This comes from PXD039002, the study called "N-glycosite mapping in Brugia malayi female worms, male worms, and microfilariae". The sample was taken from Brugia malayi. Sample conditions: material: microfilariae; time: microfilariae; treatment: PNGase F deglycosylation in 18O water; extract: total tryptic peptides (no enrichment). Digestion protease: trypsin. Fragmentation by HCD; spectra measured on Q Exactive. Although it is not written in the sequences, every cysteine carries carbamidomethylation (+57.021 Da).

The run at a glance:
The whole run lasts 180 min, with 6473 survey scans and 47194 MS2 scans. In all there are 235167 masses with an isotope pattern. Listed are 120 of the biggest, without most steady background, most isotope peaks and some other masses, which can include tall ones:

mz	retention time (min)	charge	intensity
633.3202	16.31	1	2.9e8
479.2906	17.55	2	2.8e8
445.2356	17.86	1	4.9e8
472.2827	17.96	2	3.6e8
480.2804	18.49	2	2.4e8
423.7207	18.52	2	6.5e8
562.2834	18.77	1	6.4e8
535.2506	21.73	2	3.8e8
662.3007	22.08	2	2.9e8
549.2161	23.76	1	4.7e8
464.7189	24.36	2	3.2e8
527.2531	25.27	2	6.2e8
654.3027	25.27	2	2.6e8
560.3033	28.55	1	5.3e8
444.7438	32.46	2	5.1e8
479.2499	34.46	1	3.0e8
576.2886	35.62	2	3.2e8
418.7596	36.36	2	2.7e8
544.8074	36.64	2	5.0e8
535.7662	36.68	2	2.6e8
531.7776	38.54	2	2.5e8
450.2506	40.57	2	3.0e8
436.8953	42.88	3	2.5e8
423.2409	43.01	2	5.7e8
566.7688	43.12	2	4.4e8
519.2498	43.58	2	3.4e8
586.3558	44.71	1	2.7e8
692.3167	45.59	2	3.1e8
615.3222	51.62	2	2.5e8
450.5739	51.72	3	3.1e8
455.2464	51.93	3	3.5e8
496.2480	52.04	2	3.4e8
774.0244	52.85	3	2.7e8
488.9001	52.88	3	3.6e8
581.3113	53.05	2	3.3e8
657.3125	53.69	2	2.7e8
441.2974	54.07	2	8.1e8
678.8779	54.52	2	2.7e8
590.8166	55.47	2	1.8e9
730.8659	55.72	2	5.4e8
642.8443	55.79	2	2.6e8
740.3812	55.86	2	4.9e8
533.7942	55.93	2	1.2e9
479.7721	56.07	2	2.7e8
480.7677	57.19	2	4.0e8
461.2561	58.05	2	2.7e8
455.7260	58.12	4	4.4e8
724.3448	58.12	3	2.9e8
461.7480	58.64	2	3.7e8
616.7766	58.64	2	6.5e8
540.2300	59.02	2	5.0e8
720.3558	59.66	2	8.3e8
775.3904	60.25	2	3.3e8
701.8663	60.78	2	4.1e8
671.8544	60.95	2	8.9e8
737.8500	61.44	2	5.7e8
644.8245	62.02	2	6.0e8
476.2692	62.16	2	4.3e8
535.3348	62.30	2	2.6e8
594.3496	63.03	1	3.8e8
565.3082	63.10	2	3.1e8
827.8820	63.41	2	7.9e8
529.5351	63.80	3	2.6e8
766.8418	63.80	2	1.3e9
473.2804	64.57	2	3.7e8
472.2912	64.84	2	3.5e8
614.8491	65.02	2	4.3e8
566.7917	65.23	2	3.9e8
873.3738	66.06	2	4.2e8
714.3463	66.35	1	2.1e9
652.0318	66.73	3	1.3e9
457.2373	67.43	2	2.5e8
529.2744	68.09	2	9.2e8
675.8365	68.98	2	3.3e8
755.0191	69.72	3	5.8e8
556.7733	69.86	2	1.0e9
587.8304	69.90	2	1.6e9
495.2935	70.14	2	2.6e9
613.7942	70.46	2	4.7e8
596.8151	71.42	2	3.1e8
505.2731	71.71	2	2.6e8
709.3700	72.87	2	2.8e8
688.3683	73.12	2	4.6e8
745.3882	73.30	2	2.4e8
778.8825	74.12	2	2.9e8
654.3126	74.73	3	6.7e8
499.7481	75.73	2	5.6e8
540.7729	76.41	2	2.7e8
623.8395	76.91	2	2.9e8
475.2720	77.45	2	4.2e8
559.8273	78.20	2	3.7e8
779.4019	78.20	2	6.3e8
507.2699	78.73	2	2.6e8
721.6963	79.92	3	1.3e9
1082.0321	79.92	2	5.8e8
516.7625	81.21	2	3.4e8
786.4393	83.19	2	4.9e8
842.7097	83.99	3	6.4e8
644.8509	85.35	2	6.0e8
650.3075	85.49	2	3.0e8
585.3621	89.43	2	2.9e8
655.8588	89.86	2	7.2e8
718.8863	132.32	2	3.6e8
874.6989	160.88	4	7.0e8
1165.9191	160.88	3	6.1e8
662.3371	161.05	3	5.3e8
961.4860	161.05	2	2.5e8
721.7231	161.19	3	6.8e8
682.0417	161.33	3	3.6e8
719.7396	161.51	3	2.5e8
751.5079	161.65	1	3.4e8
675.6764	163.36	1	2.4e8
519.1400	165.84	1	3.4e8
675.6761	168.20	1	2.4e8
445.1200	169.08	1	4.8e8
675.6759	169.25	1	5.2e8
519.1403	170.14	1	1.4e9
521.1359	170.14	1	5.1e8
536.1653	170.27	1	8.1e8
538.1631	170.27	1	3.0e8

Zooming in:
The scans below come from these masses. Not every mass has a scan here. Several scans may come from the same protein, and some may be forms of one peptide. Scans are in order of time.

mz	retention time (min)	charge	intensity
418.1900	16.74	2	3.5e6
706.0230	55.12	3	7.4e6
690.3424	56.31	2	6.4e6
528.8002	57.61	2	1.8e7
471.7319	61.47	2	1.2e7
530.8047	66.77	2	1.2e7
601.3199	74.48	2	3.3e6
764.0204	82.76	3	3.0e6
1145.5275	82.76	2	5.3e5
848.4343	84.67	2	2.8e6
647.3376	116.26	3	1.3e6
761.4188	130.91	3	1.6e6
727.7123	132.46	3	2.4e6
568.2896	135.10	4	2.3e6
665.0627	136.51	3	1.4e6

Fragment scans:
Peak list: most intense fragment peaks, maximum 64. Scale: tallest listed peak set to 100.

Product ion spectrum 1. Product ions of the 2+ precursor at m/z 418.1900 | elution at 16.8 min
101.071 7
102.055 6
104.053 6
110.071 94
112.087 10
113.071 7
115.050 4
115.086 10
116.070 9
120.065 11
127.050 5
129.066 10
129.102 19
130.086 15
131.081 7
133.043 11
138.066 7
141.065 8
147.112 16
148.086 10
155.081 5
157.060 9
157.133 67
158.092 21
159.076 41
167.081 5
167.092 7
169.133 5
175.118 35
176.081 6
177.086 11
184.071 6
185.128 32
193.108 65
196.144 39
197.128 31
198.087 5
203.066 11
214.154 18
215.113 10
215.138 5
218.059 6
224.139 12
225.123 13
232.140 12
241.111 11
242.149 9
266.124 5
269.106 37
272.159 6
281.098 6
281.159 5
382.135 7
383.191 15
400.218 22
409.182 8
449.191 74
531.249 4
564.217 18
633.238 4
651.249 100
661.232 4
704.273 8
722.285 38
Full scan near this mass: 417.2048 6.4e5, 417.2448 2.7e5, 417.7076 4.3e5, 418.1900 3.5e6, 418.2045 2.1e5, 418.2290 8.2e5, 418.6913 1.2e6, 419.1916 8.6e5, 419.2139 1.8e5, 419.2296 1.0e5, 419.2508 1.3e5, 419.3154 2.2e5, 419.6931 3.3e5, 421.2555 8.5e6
Sequences that fit:
#1 LASDGCGR: secure, 99%
Source protein: BMA-NPP-12 (bma-npp-12, A0A0H5S8B8)
Fragment ions: R-NH3 immonium 112.087; C(cam) immonium 133.043; a2 157.133; y1-NH3 158.092; y1 175.118; b2 185.128; y2-NH3 215.113; y2 232.140; b3 272.159; parent-H2O(2+) 409.182; y4 449.191; y5 564.217; y6-H2O 633.238; y6 651.249; y7-H2O 704.273; y7 722.285

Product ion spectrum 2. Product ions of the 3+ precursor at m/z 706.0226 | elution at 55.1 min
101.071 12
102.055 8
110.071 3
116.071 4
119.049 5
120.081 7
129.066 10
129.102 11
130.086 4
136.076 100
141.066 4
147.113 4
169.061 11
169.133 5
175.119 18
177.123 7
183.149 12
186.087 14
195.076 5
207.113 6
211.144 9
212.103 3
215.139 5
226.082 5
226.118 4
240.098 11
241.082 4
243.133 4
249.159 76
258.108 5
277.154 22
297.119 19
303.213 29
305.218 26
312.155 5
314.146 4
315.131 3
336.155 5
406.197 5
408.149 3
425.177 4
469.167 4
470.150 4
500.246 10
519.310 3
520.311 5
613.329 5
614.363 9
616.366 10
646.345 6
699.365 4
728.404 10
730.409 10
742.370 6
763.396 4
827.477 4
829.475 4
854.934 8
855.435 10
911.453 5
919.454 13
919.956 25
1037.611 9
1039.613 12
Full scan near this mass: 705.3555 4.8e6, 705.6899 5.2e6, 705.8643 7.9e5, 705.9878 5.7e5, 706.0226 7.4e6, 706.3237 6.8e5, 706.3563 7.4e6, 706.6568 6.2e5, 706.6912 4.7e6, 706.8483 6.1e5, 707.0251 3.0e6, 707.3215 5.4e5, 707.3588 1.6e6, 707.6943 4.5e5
Sequences that fit: no confident match

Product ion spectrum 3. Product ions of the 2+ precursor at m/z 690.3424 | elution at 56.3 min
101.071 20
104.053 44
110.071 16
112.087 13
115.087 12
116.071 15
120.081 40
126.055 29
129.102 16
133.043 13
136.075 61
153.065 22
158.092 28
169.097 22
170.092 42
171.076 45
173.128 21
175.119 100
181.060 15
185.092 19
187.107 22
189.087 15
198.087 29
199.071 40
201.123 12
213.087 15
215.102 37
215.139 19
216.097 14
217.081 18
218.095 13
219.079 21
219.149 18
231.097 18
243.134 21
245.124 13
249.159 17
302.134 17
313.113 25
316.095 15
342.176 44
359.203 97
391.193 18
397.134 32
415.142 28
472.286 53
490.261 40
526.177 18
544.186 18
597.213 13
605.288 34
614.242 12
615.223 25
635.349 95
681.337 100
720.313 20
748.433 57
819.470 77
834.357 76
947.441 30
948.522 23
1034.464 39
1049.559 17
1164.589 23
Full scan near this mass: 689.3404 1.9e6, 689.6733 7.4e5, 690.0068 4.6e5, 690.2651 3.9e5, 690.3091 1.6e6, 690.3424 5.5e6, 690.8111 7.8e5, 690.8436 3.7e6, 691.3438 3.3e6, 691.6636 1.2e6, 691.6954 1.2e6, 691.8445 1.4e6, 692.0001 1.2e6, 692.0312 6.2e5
Sequences that fit:
#1 QSDTEAIYLPSR: secure, 99%
Source protein: BMA-NPP-12 (bma-npp-12, A0A0H5S8B8)
Fragment ions: a1 101.071; R-NH3 immonium 112.087; Y immonium 136.075; y1-NH3 158.092; y1 175.119; int PS 185.092; int DT-CO 189.087; b2-H2O 198.087; b2-NH3 199.071; int TE-H2O 213.087; b2 216.097; int DT 217.081; int TE 231.097; y2-NH3 245.124; int TEA 302.134; b3-H2O 313.113; y3-NH3 342.176; y3 359.203; b4-NH3 415.142; y4 472.286; b5-NH3 544.186; b6-H2O 614.242; b6-NH3 615.223; y5 635.349; parent-H2O(2+) 681.337; y6 748.433; y7 819.470; y9 1049.559; y10 1164.589
Probably co-isolated: VDMSINDDVTDR [z=2] - b2 215.102; y3 391.193; y4 490.261; y5 605.288; y6 720.313; y7 834.357; y8 947.441

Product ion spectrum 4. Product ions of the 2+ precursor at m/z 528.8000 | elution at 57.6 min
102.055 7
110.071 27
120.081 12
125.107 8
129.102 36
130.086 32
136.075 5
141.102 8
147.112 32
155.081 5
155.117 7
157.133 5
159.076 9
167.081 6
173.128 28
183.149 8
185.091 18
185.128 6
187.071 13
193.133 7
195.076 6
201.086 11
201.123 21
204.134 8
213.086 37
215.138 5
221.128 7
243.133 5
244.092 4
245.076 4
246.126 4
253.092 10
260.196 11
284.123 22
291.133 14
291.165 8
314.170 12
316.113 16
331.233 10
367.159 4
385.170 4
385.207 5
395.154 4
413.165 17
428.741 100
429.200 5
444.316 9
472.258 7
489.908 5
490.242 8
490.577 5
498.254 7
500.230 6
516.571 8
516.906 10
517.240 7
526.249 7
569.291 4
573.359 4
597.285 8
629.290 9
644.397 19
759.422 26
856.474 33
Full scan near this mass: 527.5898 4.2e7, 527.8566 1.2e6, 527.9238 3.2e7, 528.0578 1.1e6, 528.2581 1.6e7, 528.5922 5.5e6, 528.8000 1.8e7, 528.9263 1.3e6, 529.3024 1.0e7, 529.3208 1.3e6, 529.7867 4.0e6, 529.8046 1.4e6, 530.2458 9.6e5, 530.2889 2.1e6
Sequences that fit:
#1 LSPDAELALK: secure, 99%
Source protein: BMA-NPP-12 (bma-npp-12, A0A0H5S8B8)
Fragment ions: E immonium 102.055; y1-H2O 129.102; y1-NH3 130.086; y1 147.112; int LA-CO 157.133; int DA-CO 159.076; int SP-H2O 167.081; a2 173.128; int SP 185.091; int LA 185.128; int DA 187.071; int AE 201.086; b2 201.123; int PD 213.086; int EL-CO 215.138; int EL 243.133; y2 260.196; int PDA 284.123; int AEL 314.170; int DAE 316.113; y3 331.233; int AELA 385.207; int PDAE 413.165; y8(2+) 428.741; int DAEL 429.200; y4 444.316; y9(2+) 472.258; int PDAEL 526.249; y5 573.359; int PDAELA 597.285; y6 644.397; y7 759.422; y8 856.474

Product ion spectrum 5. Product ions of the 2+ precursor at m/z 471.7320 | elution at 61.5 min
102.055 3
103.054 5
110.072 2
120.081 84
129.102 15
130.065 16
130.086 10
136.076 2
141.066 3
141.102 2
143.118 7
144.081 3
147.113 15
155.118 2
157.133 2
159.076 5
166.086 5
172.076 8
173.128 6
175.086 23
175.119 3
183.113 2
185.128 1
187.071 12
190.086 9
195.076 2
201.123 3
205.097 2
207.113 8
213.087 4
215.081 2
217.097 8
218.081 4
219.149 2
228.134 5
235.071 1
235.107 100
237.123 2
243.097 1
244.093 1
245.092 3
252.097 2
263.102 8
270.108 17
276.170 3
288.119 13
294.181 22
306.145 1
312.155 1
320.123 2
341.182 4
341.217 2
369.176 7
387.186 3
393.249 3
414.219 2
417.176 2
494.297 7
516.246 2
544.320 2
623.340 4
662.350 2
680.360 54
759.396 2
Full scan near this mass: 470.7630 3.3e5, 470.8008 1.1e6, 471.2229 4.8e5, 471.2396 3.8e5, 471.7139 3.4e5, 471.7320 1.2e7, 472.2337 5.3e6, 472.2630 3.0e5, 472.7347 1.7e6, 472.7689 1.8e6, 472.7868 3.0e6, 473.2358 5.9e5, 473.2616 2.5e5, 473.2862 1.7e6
Sequences that fit:
#1 DFGETVFK: secure, 99%
Source protein: BMA-NPP-12 (bma-npp-12, A0A0H5S8B8)
Fragment ions: E immonium 102.055; F immonium 120.081; y1-H2O 129.102; y1-NH3 130.086; y1 147.113; int GE-CO 159.076; int TV-CO 173.128; int TV-H2O 183.113; int GE 187.071; int TV 201.123; int FG 205.097; a2 235.107; b2-H2O 245.092; b2 263.102; int GET-H2O 270.108; y2-H2O 276.170; int GET 288.119; y2 294.181; b3 320.123; int GETV 387.186; y3 393.249; y7(2+) 414.219; y4 494.297; y5 623.340; y6-H2O 662.350; y6 680.360

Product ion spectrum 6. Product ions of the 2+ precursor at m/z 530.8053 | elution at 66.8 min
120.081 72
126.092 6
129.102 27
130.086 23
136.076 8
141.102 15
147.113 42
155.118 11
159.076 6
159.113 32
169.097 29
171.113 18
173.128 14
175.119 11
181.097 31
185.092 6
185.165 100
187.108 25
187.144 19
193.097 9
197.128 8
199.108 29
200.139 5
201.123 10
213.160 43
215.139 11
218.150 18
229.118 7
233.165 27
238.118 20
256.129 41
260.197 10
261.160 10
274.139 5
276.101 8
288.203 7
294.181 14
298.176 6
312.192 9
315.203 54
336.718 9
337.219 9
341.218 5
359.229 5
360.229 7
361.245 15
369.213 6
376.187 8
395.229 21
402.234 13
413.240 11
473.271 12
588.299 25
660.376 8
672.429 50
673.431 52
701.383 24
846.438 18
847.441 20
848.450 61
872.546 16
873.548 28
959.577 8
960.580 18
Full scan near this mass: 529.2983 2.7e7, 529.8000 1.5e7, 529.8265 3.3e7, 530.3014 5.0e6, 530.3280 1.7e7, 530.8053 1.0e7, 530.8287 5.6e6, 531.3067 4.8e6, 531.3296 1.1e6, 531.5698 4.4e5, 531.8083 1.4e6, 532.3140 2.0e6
Sequences that fit:
#1 VLFLDASPAK: secure, 99%
Source protein: BMA-NPP-12 (bma-npp-12, A0A0H5S8B8)
Fragment ions: F immonium 120.081; y1-H2O 129.102; y1-NH3 130.086; y1 147.113; a2 185.165; y2-H2O 200.139; y2-NH3 201.123; b2 213.160; y2 218.150; int ASP-H2O 238.118; int ASP 256.129; y3-NH3 298.176; y3 315.203; b3 360.229; int FLD 376.187; y4 402.234; y5 473.271; y6 588.299; y7 701.383; y8 848.450

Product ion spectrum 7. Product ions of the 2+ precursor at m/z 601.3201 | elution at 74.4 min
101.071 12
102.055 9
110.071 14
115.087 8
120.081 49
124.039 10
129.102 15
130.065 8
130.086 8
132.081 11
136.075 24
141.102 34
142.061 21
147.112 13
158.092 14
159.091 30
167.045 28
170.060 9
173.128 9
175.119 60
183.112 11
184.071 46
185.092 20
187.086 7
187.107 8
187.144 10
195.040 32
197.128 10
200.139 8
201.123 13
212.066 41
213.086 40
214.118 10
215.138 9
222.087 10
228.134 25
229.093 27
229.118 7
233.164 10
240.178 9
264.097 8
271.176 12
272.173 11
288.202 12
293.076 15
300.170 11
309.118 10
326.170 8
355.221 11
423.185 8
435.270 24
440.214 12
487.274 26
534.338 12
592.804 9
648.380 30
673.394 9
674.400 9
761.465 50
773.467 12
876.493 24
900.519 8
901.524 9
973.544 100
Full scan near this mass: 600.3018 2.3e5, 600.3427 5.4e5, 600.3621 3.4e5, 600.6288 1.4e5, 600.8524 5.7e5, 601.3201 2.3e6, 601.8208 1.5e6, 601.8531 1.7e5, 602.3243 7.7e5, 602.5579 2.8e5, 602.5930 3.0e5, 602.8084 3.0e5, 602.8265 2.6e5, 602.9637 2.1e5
Sequences that fit:
#1 NNPDLNVFLR: secure, 99%
Source protein: BMA-NPP-12 (bma-npp-12, A0A0H5S8B8)
Fragment ions: F immonium 120.081; y1-NH3 158.092; y1 175.119; int PD-CO 185.092; int LN-CO 200.139; int DL-CO 201.123; b2-NH3 212.066; int PD 213.086; int NV 214.118; int LN 228.134; b2 229.093; int DL 229.118; y2-NH3 271.176; y2 288.202; b3-NH3 309.118; int PDL 326.170; y3 435.270; int NPDL 440.214; y8(2+) 487.274; y4 534.338; parent-NH3(2+) 592.804; y5 648.380; y6 761.465; y7 876.493; y8 973.544

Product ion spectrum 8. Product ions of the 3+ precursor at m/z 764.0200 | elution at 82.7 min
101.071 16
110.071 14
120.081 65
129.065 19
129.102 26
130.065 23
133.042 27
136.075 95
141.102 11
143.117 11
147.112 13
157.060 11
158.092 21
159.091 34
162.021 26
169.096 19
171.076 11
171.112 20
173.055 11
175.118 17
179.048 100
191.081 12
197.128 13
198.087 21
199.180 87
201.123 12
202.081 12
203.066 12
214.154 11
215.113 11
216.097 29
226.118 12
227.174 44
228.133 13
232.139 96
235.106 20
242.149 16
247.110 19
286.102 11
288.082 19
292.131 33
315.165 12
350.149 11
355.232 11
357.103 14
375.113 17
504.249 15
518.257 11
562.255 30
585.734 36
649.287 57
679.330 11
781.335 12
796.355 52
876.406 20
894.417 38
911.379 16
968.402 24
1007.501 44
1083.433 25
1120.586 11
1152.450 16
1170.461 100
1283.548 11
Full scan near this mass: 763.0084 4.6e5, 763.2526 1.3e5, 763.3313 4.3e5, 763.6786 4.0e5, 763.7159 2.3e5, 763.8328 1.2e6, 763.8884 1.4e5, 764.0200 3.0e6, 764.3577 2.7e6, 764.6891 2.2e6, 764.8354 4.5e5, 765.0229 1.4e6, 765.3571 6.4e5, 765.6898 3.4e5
Sequences that fit:
#1 LIYSDTSNLISN(deam)GDFSSQDGR: secure, 99%
Source protein: BMA-NPP-12 (bma-npp-12, A0A0H5S8B8)
Fragment ions: Q immonium 101.071; F immonium 120.081; Y immonium 136.075; y1-NH3 158.092; int N(deam)G 173.055; y1 175.118; int SQ-H2O 198.087; a2 199.180; int IS 201.123; int SN 202.081; int SD 203.066; y2-NH3 215.113; int SQ 216.097; b2 227.174; int NL 228.133; y2 232.139; int FS 235.106; int N(deam)GD 288.082; int SNL 315.165; int SN(deam)GD 375.113; y5 562.255; y11(2+) 585.734; y6 649.287; y7 796.355; b8-H2O 876.406; b8 894.417; y8 911.379; y9 968.402; b9 1007.501; y10 1083.433; b10 1120.586; y11-H2O 1152.450; y11 1170.461; y12 1283.548

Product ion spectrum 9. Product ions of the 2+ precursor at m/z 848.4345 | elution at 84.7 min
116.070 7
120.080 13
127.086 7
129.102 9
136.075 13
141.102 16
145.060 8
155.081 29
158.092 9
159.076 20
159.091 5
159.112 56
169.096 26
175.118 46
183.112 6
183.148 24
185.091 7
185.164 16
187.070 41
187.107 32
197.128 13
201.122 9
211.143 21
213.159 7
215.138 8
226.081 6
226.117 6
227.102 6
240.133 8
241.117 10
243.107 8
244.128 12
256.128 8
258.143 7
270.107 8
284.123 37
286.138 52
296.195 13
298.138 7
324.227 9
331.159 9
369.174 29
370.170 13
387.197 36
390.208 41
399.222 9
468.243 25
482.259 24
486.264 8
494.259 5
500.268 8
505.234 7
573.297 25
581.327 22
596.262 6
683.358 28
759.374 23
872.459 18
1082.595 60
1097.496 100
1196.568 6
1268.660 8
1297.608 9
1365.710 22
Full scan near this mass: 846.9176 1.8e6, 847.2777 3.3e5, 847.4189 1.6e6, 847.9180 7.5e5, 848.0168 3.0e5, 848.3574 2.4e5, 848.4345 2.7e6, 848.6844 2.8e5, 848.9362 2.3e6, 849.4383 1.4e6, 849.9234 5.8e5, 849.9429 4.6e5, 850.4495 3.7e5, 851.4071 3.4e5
Sequences that fit:
#1 SVGSPGEPILWSVPDR: probable, 90%
Source protein: BMA-NPP-12 (bma-npp-12, A0A0H5S8B8)
Fragment ions: y1-NH3 158.092; W immonium 159.091; a2 159.112; b2-H2O 169.096; y1 175.118; b2 187.107; b3-H2O 226.117; b3 244.128; int PGE 284.123; int PIL 324.227; b4 331.159; y3-NH3 370.170; y3 387.197; y4 486.264; int PGEPI 494.259; y5 573.297; b7-H2O 596.262; y12(2+) 683.358; y6 759.374; y7 872.459; y9 1082.595; y11 1268.660; y12 1365.710
Probably co-isolated: DAVITVPAYFNDSQR [z=2] - b2 187.070; b3 286.138; y3 390.208; b4 399.222; b5 500.268; y4 505.234; y9 1097.496; y10 1196.568; y11 1297.608

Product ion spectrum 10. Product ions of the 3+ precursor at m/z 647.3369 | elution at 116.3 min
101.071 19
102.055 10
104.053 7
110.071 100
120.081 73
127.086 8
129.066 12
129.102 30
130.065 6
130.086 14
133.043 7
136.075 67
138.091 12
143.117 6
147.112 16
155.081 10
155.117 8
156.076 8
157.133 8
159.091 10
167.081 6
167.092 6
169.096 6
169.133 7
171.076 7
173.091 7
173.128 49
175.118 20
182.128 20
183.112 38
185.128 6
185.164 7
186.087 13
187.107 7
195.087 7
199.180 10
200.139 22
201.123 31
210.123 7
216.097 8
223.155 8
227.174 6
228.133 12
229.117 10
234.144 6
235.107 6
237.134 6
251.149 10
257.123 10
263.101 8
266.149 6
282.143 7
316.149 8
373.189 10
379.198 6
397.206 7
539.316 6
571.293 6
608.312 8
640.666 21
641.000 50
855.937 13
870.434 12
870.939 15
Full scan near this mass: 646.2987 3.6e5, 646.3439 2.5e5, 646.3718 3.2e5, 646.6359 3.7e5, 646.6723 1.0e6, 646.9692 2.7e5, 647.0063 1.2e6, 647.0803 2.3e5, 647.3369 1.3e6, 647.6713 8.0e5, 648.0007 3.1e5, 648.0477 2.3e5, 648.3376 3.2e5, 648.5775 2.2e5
Sequences that fit: unknown

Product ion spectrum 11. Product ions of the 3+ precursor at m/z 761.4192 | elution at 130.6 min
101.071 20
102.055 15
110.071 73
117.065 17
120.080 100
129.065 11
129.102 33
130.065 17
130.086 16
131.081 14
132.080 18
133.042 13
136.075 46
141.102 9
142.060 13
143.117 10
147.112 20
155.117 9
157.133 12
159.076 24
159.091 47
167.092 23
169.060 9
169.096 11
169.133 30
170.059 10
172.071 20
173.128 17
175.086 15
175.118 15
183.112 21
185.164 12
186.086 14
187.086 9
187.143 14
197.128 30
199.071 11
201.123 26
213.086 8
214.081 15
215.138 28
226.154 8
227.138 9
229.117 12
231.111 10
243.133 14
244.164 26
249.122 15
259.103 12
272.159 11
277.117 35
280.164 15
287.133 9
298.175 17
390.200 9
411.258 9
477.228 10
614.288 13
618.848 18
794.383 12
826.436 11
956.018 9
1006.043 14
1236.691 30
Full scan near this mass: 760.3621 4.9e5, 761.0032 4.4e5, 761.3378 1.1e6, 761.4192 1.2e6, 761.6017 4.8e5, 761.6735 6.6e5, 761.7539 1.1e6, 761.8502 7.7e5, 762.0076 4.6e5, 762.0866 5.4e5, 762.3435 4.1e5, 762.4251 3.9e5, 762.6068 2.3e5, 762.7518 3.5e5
Sequences that fit:
#1 SAITGQFEIVPVTIVLHGDASK: probable, 90%
Source protein: BMA-NPP-12 (bma-npp-12, A0A0H5S8B8)
Fragment ions: Q immonium 101.071; E immonium 102.055; H immonium 110.071; F immonium 120.080; y1-H2O 129.102; y1-NH3 130.086; a2 131.081; y1 147.112; b2 159.076; a3 244.164; b3 272.159; int PVT-H2O 280.164; int TGQ 287.133; int PVT 298.175; int FEI 390.200; int PVTI 411.258; y5 477.228; y6 614.288; y12(2+) 618.848; y8 826.436; y19(2+) 1006.043; y12 1236.691

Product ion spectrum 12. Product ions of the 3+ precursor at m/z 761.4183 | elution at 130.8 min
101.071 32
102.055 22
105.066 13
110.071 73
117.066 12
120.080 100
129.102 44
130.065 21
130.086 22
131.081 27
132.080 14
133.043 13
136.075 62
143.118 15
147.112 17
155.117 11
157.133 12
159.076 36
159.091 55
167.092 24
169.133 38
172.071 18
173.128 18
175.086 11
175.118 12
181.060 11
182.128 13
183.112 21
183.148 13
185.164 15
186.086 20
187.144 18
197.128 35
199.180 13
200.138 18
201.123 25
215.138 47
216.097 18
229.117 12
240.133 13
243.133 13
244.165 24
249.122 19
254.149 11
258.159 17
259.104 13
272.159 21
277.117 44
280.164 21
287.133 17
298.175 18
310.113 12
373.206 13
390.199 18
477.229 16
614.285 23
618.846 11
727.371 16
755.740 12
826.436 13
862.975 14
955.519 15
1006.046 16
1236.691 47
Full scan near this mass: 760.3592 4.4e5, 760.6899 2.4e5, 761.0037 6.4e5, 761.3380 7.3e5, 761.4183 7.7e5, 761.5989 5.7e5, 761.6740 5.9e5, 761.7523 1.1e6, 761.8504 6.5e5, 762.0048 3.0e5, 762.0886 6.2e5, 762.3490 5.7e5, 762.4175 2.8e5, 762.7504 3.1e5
The same precursor as scan 11 and at about the same time. Shared peaks include scan 11's b3, y1, y5, y6, y8, y12, y12(2+) and y19(2+).
Sequences that fit:
#1 SAITGQFEIVPVTIVLHGDASK: probable, 90%
Source protein: BMA-NPP-12 (bma-npp-12, A0A0H5S8B8)
Fragment ions: Q immonium 101.071; E immonium 102.055; H immonium 110.071; F immonium 120.080; y1-H2O 129.102; y1-NH3 130.086; a2 131.081; y1 147.112; b2 159.076; a3 244.165; b3-H2O 254.149; b3 272.159; int PVT-H2O 280.164; int TGQ 287.133; int PVT 298.175; int HGD 310.113; b4 373.206; int FEI 390.199; y5 477.229; y6 614.285; y12(2+) 618.846; y7 727.371; parent-NH3(3+) 755.740; y8 826.436; y16(2+) 862.975; y18(2+) 955.519; y19(2+) 1006.046; y12 1236.691

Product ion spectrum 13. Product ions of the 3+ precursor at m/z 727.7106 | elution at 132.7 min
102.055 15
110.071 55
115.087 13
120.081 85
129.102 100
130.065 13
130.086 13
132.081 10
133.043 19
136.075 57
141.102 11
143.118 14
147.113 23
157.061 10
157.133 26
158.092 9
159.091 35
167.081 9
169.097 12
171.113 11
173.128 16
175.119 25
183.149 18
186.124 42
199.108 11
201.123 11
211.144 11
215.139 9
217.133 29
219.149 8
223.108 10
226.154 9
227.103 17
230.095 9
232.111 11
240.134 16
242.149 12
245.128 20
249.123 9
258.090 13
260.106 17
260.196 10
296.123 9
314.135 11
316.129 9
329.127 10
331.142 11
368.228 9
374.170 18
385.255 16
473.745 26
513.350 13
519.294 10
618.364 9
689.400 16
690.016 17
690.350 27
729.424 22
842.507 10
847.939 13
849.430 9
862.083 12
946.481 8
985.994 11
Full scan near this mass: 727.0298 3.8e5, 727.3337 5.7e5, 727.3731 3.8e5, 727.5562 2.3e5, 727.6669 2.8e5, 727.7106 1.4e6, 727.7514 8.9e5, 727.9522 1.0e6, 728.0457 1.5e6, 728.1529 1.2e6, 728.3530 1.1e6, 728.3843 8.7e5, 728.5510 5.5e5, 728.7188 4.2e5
Sequences that fit:
#1 IPFEWYLESSSLSEKPLR: probable, 90%
Source protein: BMA-NPP-12 (bma-npp-12, A0A0H5S8B8)
Fragment ions: E immonium 102.055; F immonium 120.081; Y immonium 136.075; y1-NH3 158.092; W immonium 159.091; y1 175.119; a2 183.149; b2 211.144; y3-NH3 368.228; int PFE 374.170; y3 385.255; y4 513.350; y17(3+) 690.016; y17(3+) iso1 690.350; y6 729.424; y7 842.507; y14(2+) 847.939; y16(2+) 985.994

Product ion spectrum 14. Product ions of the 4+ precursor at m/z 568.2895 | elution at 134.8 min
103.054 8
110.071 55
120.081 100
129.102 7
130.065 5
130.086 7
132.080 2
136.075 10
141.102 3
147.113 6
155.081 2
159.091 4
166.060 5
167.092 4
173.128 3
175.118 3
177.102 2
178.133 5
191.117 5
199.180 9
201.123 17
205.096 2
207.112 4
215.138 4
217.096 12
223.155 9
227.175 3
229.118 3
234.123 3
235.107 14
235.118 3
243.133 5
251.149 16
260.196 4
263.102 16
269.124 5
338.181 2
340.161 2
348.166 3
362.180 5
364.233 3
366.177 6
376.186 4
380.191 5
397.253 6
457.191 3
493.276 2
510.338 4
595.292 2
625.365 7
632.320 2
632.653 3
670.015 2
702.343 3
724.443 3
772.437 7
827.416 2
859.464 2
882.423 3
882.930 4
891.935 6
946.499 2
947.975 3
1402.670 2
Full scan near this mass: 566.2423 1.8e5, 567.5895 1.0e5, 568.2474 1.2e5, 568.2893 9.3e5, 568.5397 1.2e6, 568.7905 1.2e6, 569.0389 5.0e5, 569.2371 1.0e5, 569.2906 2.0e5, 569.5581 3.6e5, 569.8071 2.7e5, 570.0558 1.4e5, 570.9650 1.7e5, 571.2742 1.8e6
Sequences that fit:
#1 FDLIEIHPGN(deam)ANSSFDIHLK via the M+2 peak: uncertain, 50%
#2 FDLIEIHPGNAN(deam)SSFDIHLK via the M+2 peak: outside chance, 35%
Source protein: BMA-NPP-12 (bma-npp-12, A0A0H5S8B8)
Fragment ions (top candidate): H immonium 110.071; F immonium 120.081; y1-H2O 129.102; y1-NH3 130.086; y1 147.113; int PG 155.081; int LI-CO 199.180; int DL-CO 201.123; int IE-CO 215.138; int IH-CO 223.155; int LI 227.175; int DL 229.118; a2 235.107; int HP 235.118; int IE 243.133; int IH 251.149; y2 260.196; b2 263.102; int EIH-H2O 362.180; int IHL 364.233; int DIH 366.177; b3 376.186; int EIH 380.191; y3 397.253; int IEIH 493.276; y4 510.338; y5 625.365; y6 772.437; y7 859.464; y8 946.499

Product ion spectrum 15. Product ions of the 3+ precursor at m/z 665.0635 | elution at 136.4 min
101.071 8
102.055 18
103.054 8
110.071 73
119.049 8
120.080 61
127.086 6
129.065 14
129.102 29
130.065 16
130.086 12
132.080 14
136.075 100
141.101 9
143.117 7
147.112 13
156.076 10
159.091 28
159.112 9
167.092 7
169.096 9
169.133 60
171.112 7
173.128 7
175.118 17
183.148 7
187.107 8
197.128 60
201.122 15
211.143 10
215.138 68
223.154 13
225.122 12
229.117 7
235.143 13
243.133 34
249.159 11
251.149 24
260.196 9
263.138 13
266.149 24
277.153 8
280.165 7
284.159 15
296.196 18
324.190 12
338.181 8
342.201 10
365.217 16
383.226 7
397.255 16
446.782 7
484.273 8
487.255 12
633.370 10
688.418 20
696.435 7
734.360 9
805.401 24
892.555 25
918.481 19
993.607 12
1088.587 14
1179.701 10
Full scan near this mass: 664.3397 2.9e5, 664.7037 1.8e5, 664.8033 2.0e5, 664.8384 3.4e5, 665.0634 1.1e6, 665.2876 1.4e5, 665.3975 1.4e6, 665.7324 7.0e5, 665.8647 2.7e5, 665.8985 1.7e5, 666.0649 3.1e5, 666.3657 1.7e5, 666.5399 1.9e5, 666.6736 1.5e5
Sequences that fit:
#1 ELVYLPVSVTPVVSLHLK: secure, 99%
Source protein: BMA-NPP-12 (bma-npp-12, A0A0H5S8B8)
Fragment ions: a1 102.055; H immonium 110.071; y1-H2O 129.102; y1-NH3 130.086; Y immonium 136.075; y1 147.112; int VS-CO 159.112; int VS-H2O 169.096; int PV-CO 169.133; int VT-CO 173.128; int LP-CO 183.148; int VS 187.107; int PV 197.128; int VT 201.122; int LP 211.143; a2 215.138; int LH-CO 223.154; b2-H2O 225.122; int VY-CO 235.143; b2 243.133; int YL-CO 249.159; int LH 251.149; y2 260.196; int VY 263.138; int PVS-H2O 266.149; int YL 277.153; int PVS 284.159; int PVV 296.196; b3-H2O 324.190; int SLH 338.181; b3 342.201; int PVSV 383.226; y3 397.255; y8(2+) 446.782; int PVSVT 484.273; b4-H2O 487.255; int PVVSLH 633.370; y13(2+) 688.418; y6 696.435; y8 892.555; y9 993.607; y11 1179.701

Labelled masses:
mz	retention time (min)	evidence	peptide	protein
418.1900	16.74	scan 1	LASDGCGR	bma-npp-12
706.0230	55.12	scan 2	unknown	-
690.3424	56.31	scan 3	QSDTEAIYLPSR	bma-npp-12
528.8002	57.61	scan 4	LSPDAELALK	bma-npp-12
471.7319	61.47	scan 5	DFGETVFK	bma-npp-12
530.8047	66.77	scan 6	VLFLDASPAK	bma-npp-12
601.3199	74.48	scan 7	NNPDLNVFLR	bma-npp-12
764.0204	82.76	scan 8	LIYSDTSNLISN(deam)GDFSSQDGR	bma-npp-12
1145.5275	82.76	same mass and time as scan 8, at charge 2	LIYSDTSNLISN(deam)GDFSSQDGR	bma-npp-12
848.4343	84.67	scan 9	SVGSPGEPILWSVPDR	bma-npp-12
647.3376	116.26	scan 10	unknown	-
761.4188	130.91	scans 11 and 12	SAITGQFEIVPVTIVLHGDASK	bma-npp-12
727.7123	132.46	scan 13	IPFEWYLESSSLSEKPLR	bma-npp-12
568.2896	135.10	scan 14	FDLIEIHPGN(deam)ANSSFDIHLK via the M+2 peak (uncertain)	bma-npp-12
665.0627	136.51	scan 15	ELVYLPVSVTPVVSLHLK	bma-npp-12

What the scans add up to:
- Scans 1, 3, 4, 5, 6, 7, 8, 9, 11, 12, 13, 14 and 15: 12 peptides of BMA-NPP-12 (bma-npp-12, A0A0H5S8B8). These scans cover residues 128-137, 156-173, 263-274, 572-579, 659-679, 1238-1247, 1298-1315, 1363-1390, 1395-1404, 1696-1717 and 1818-1833 of its 1845 residues.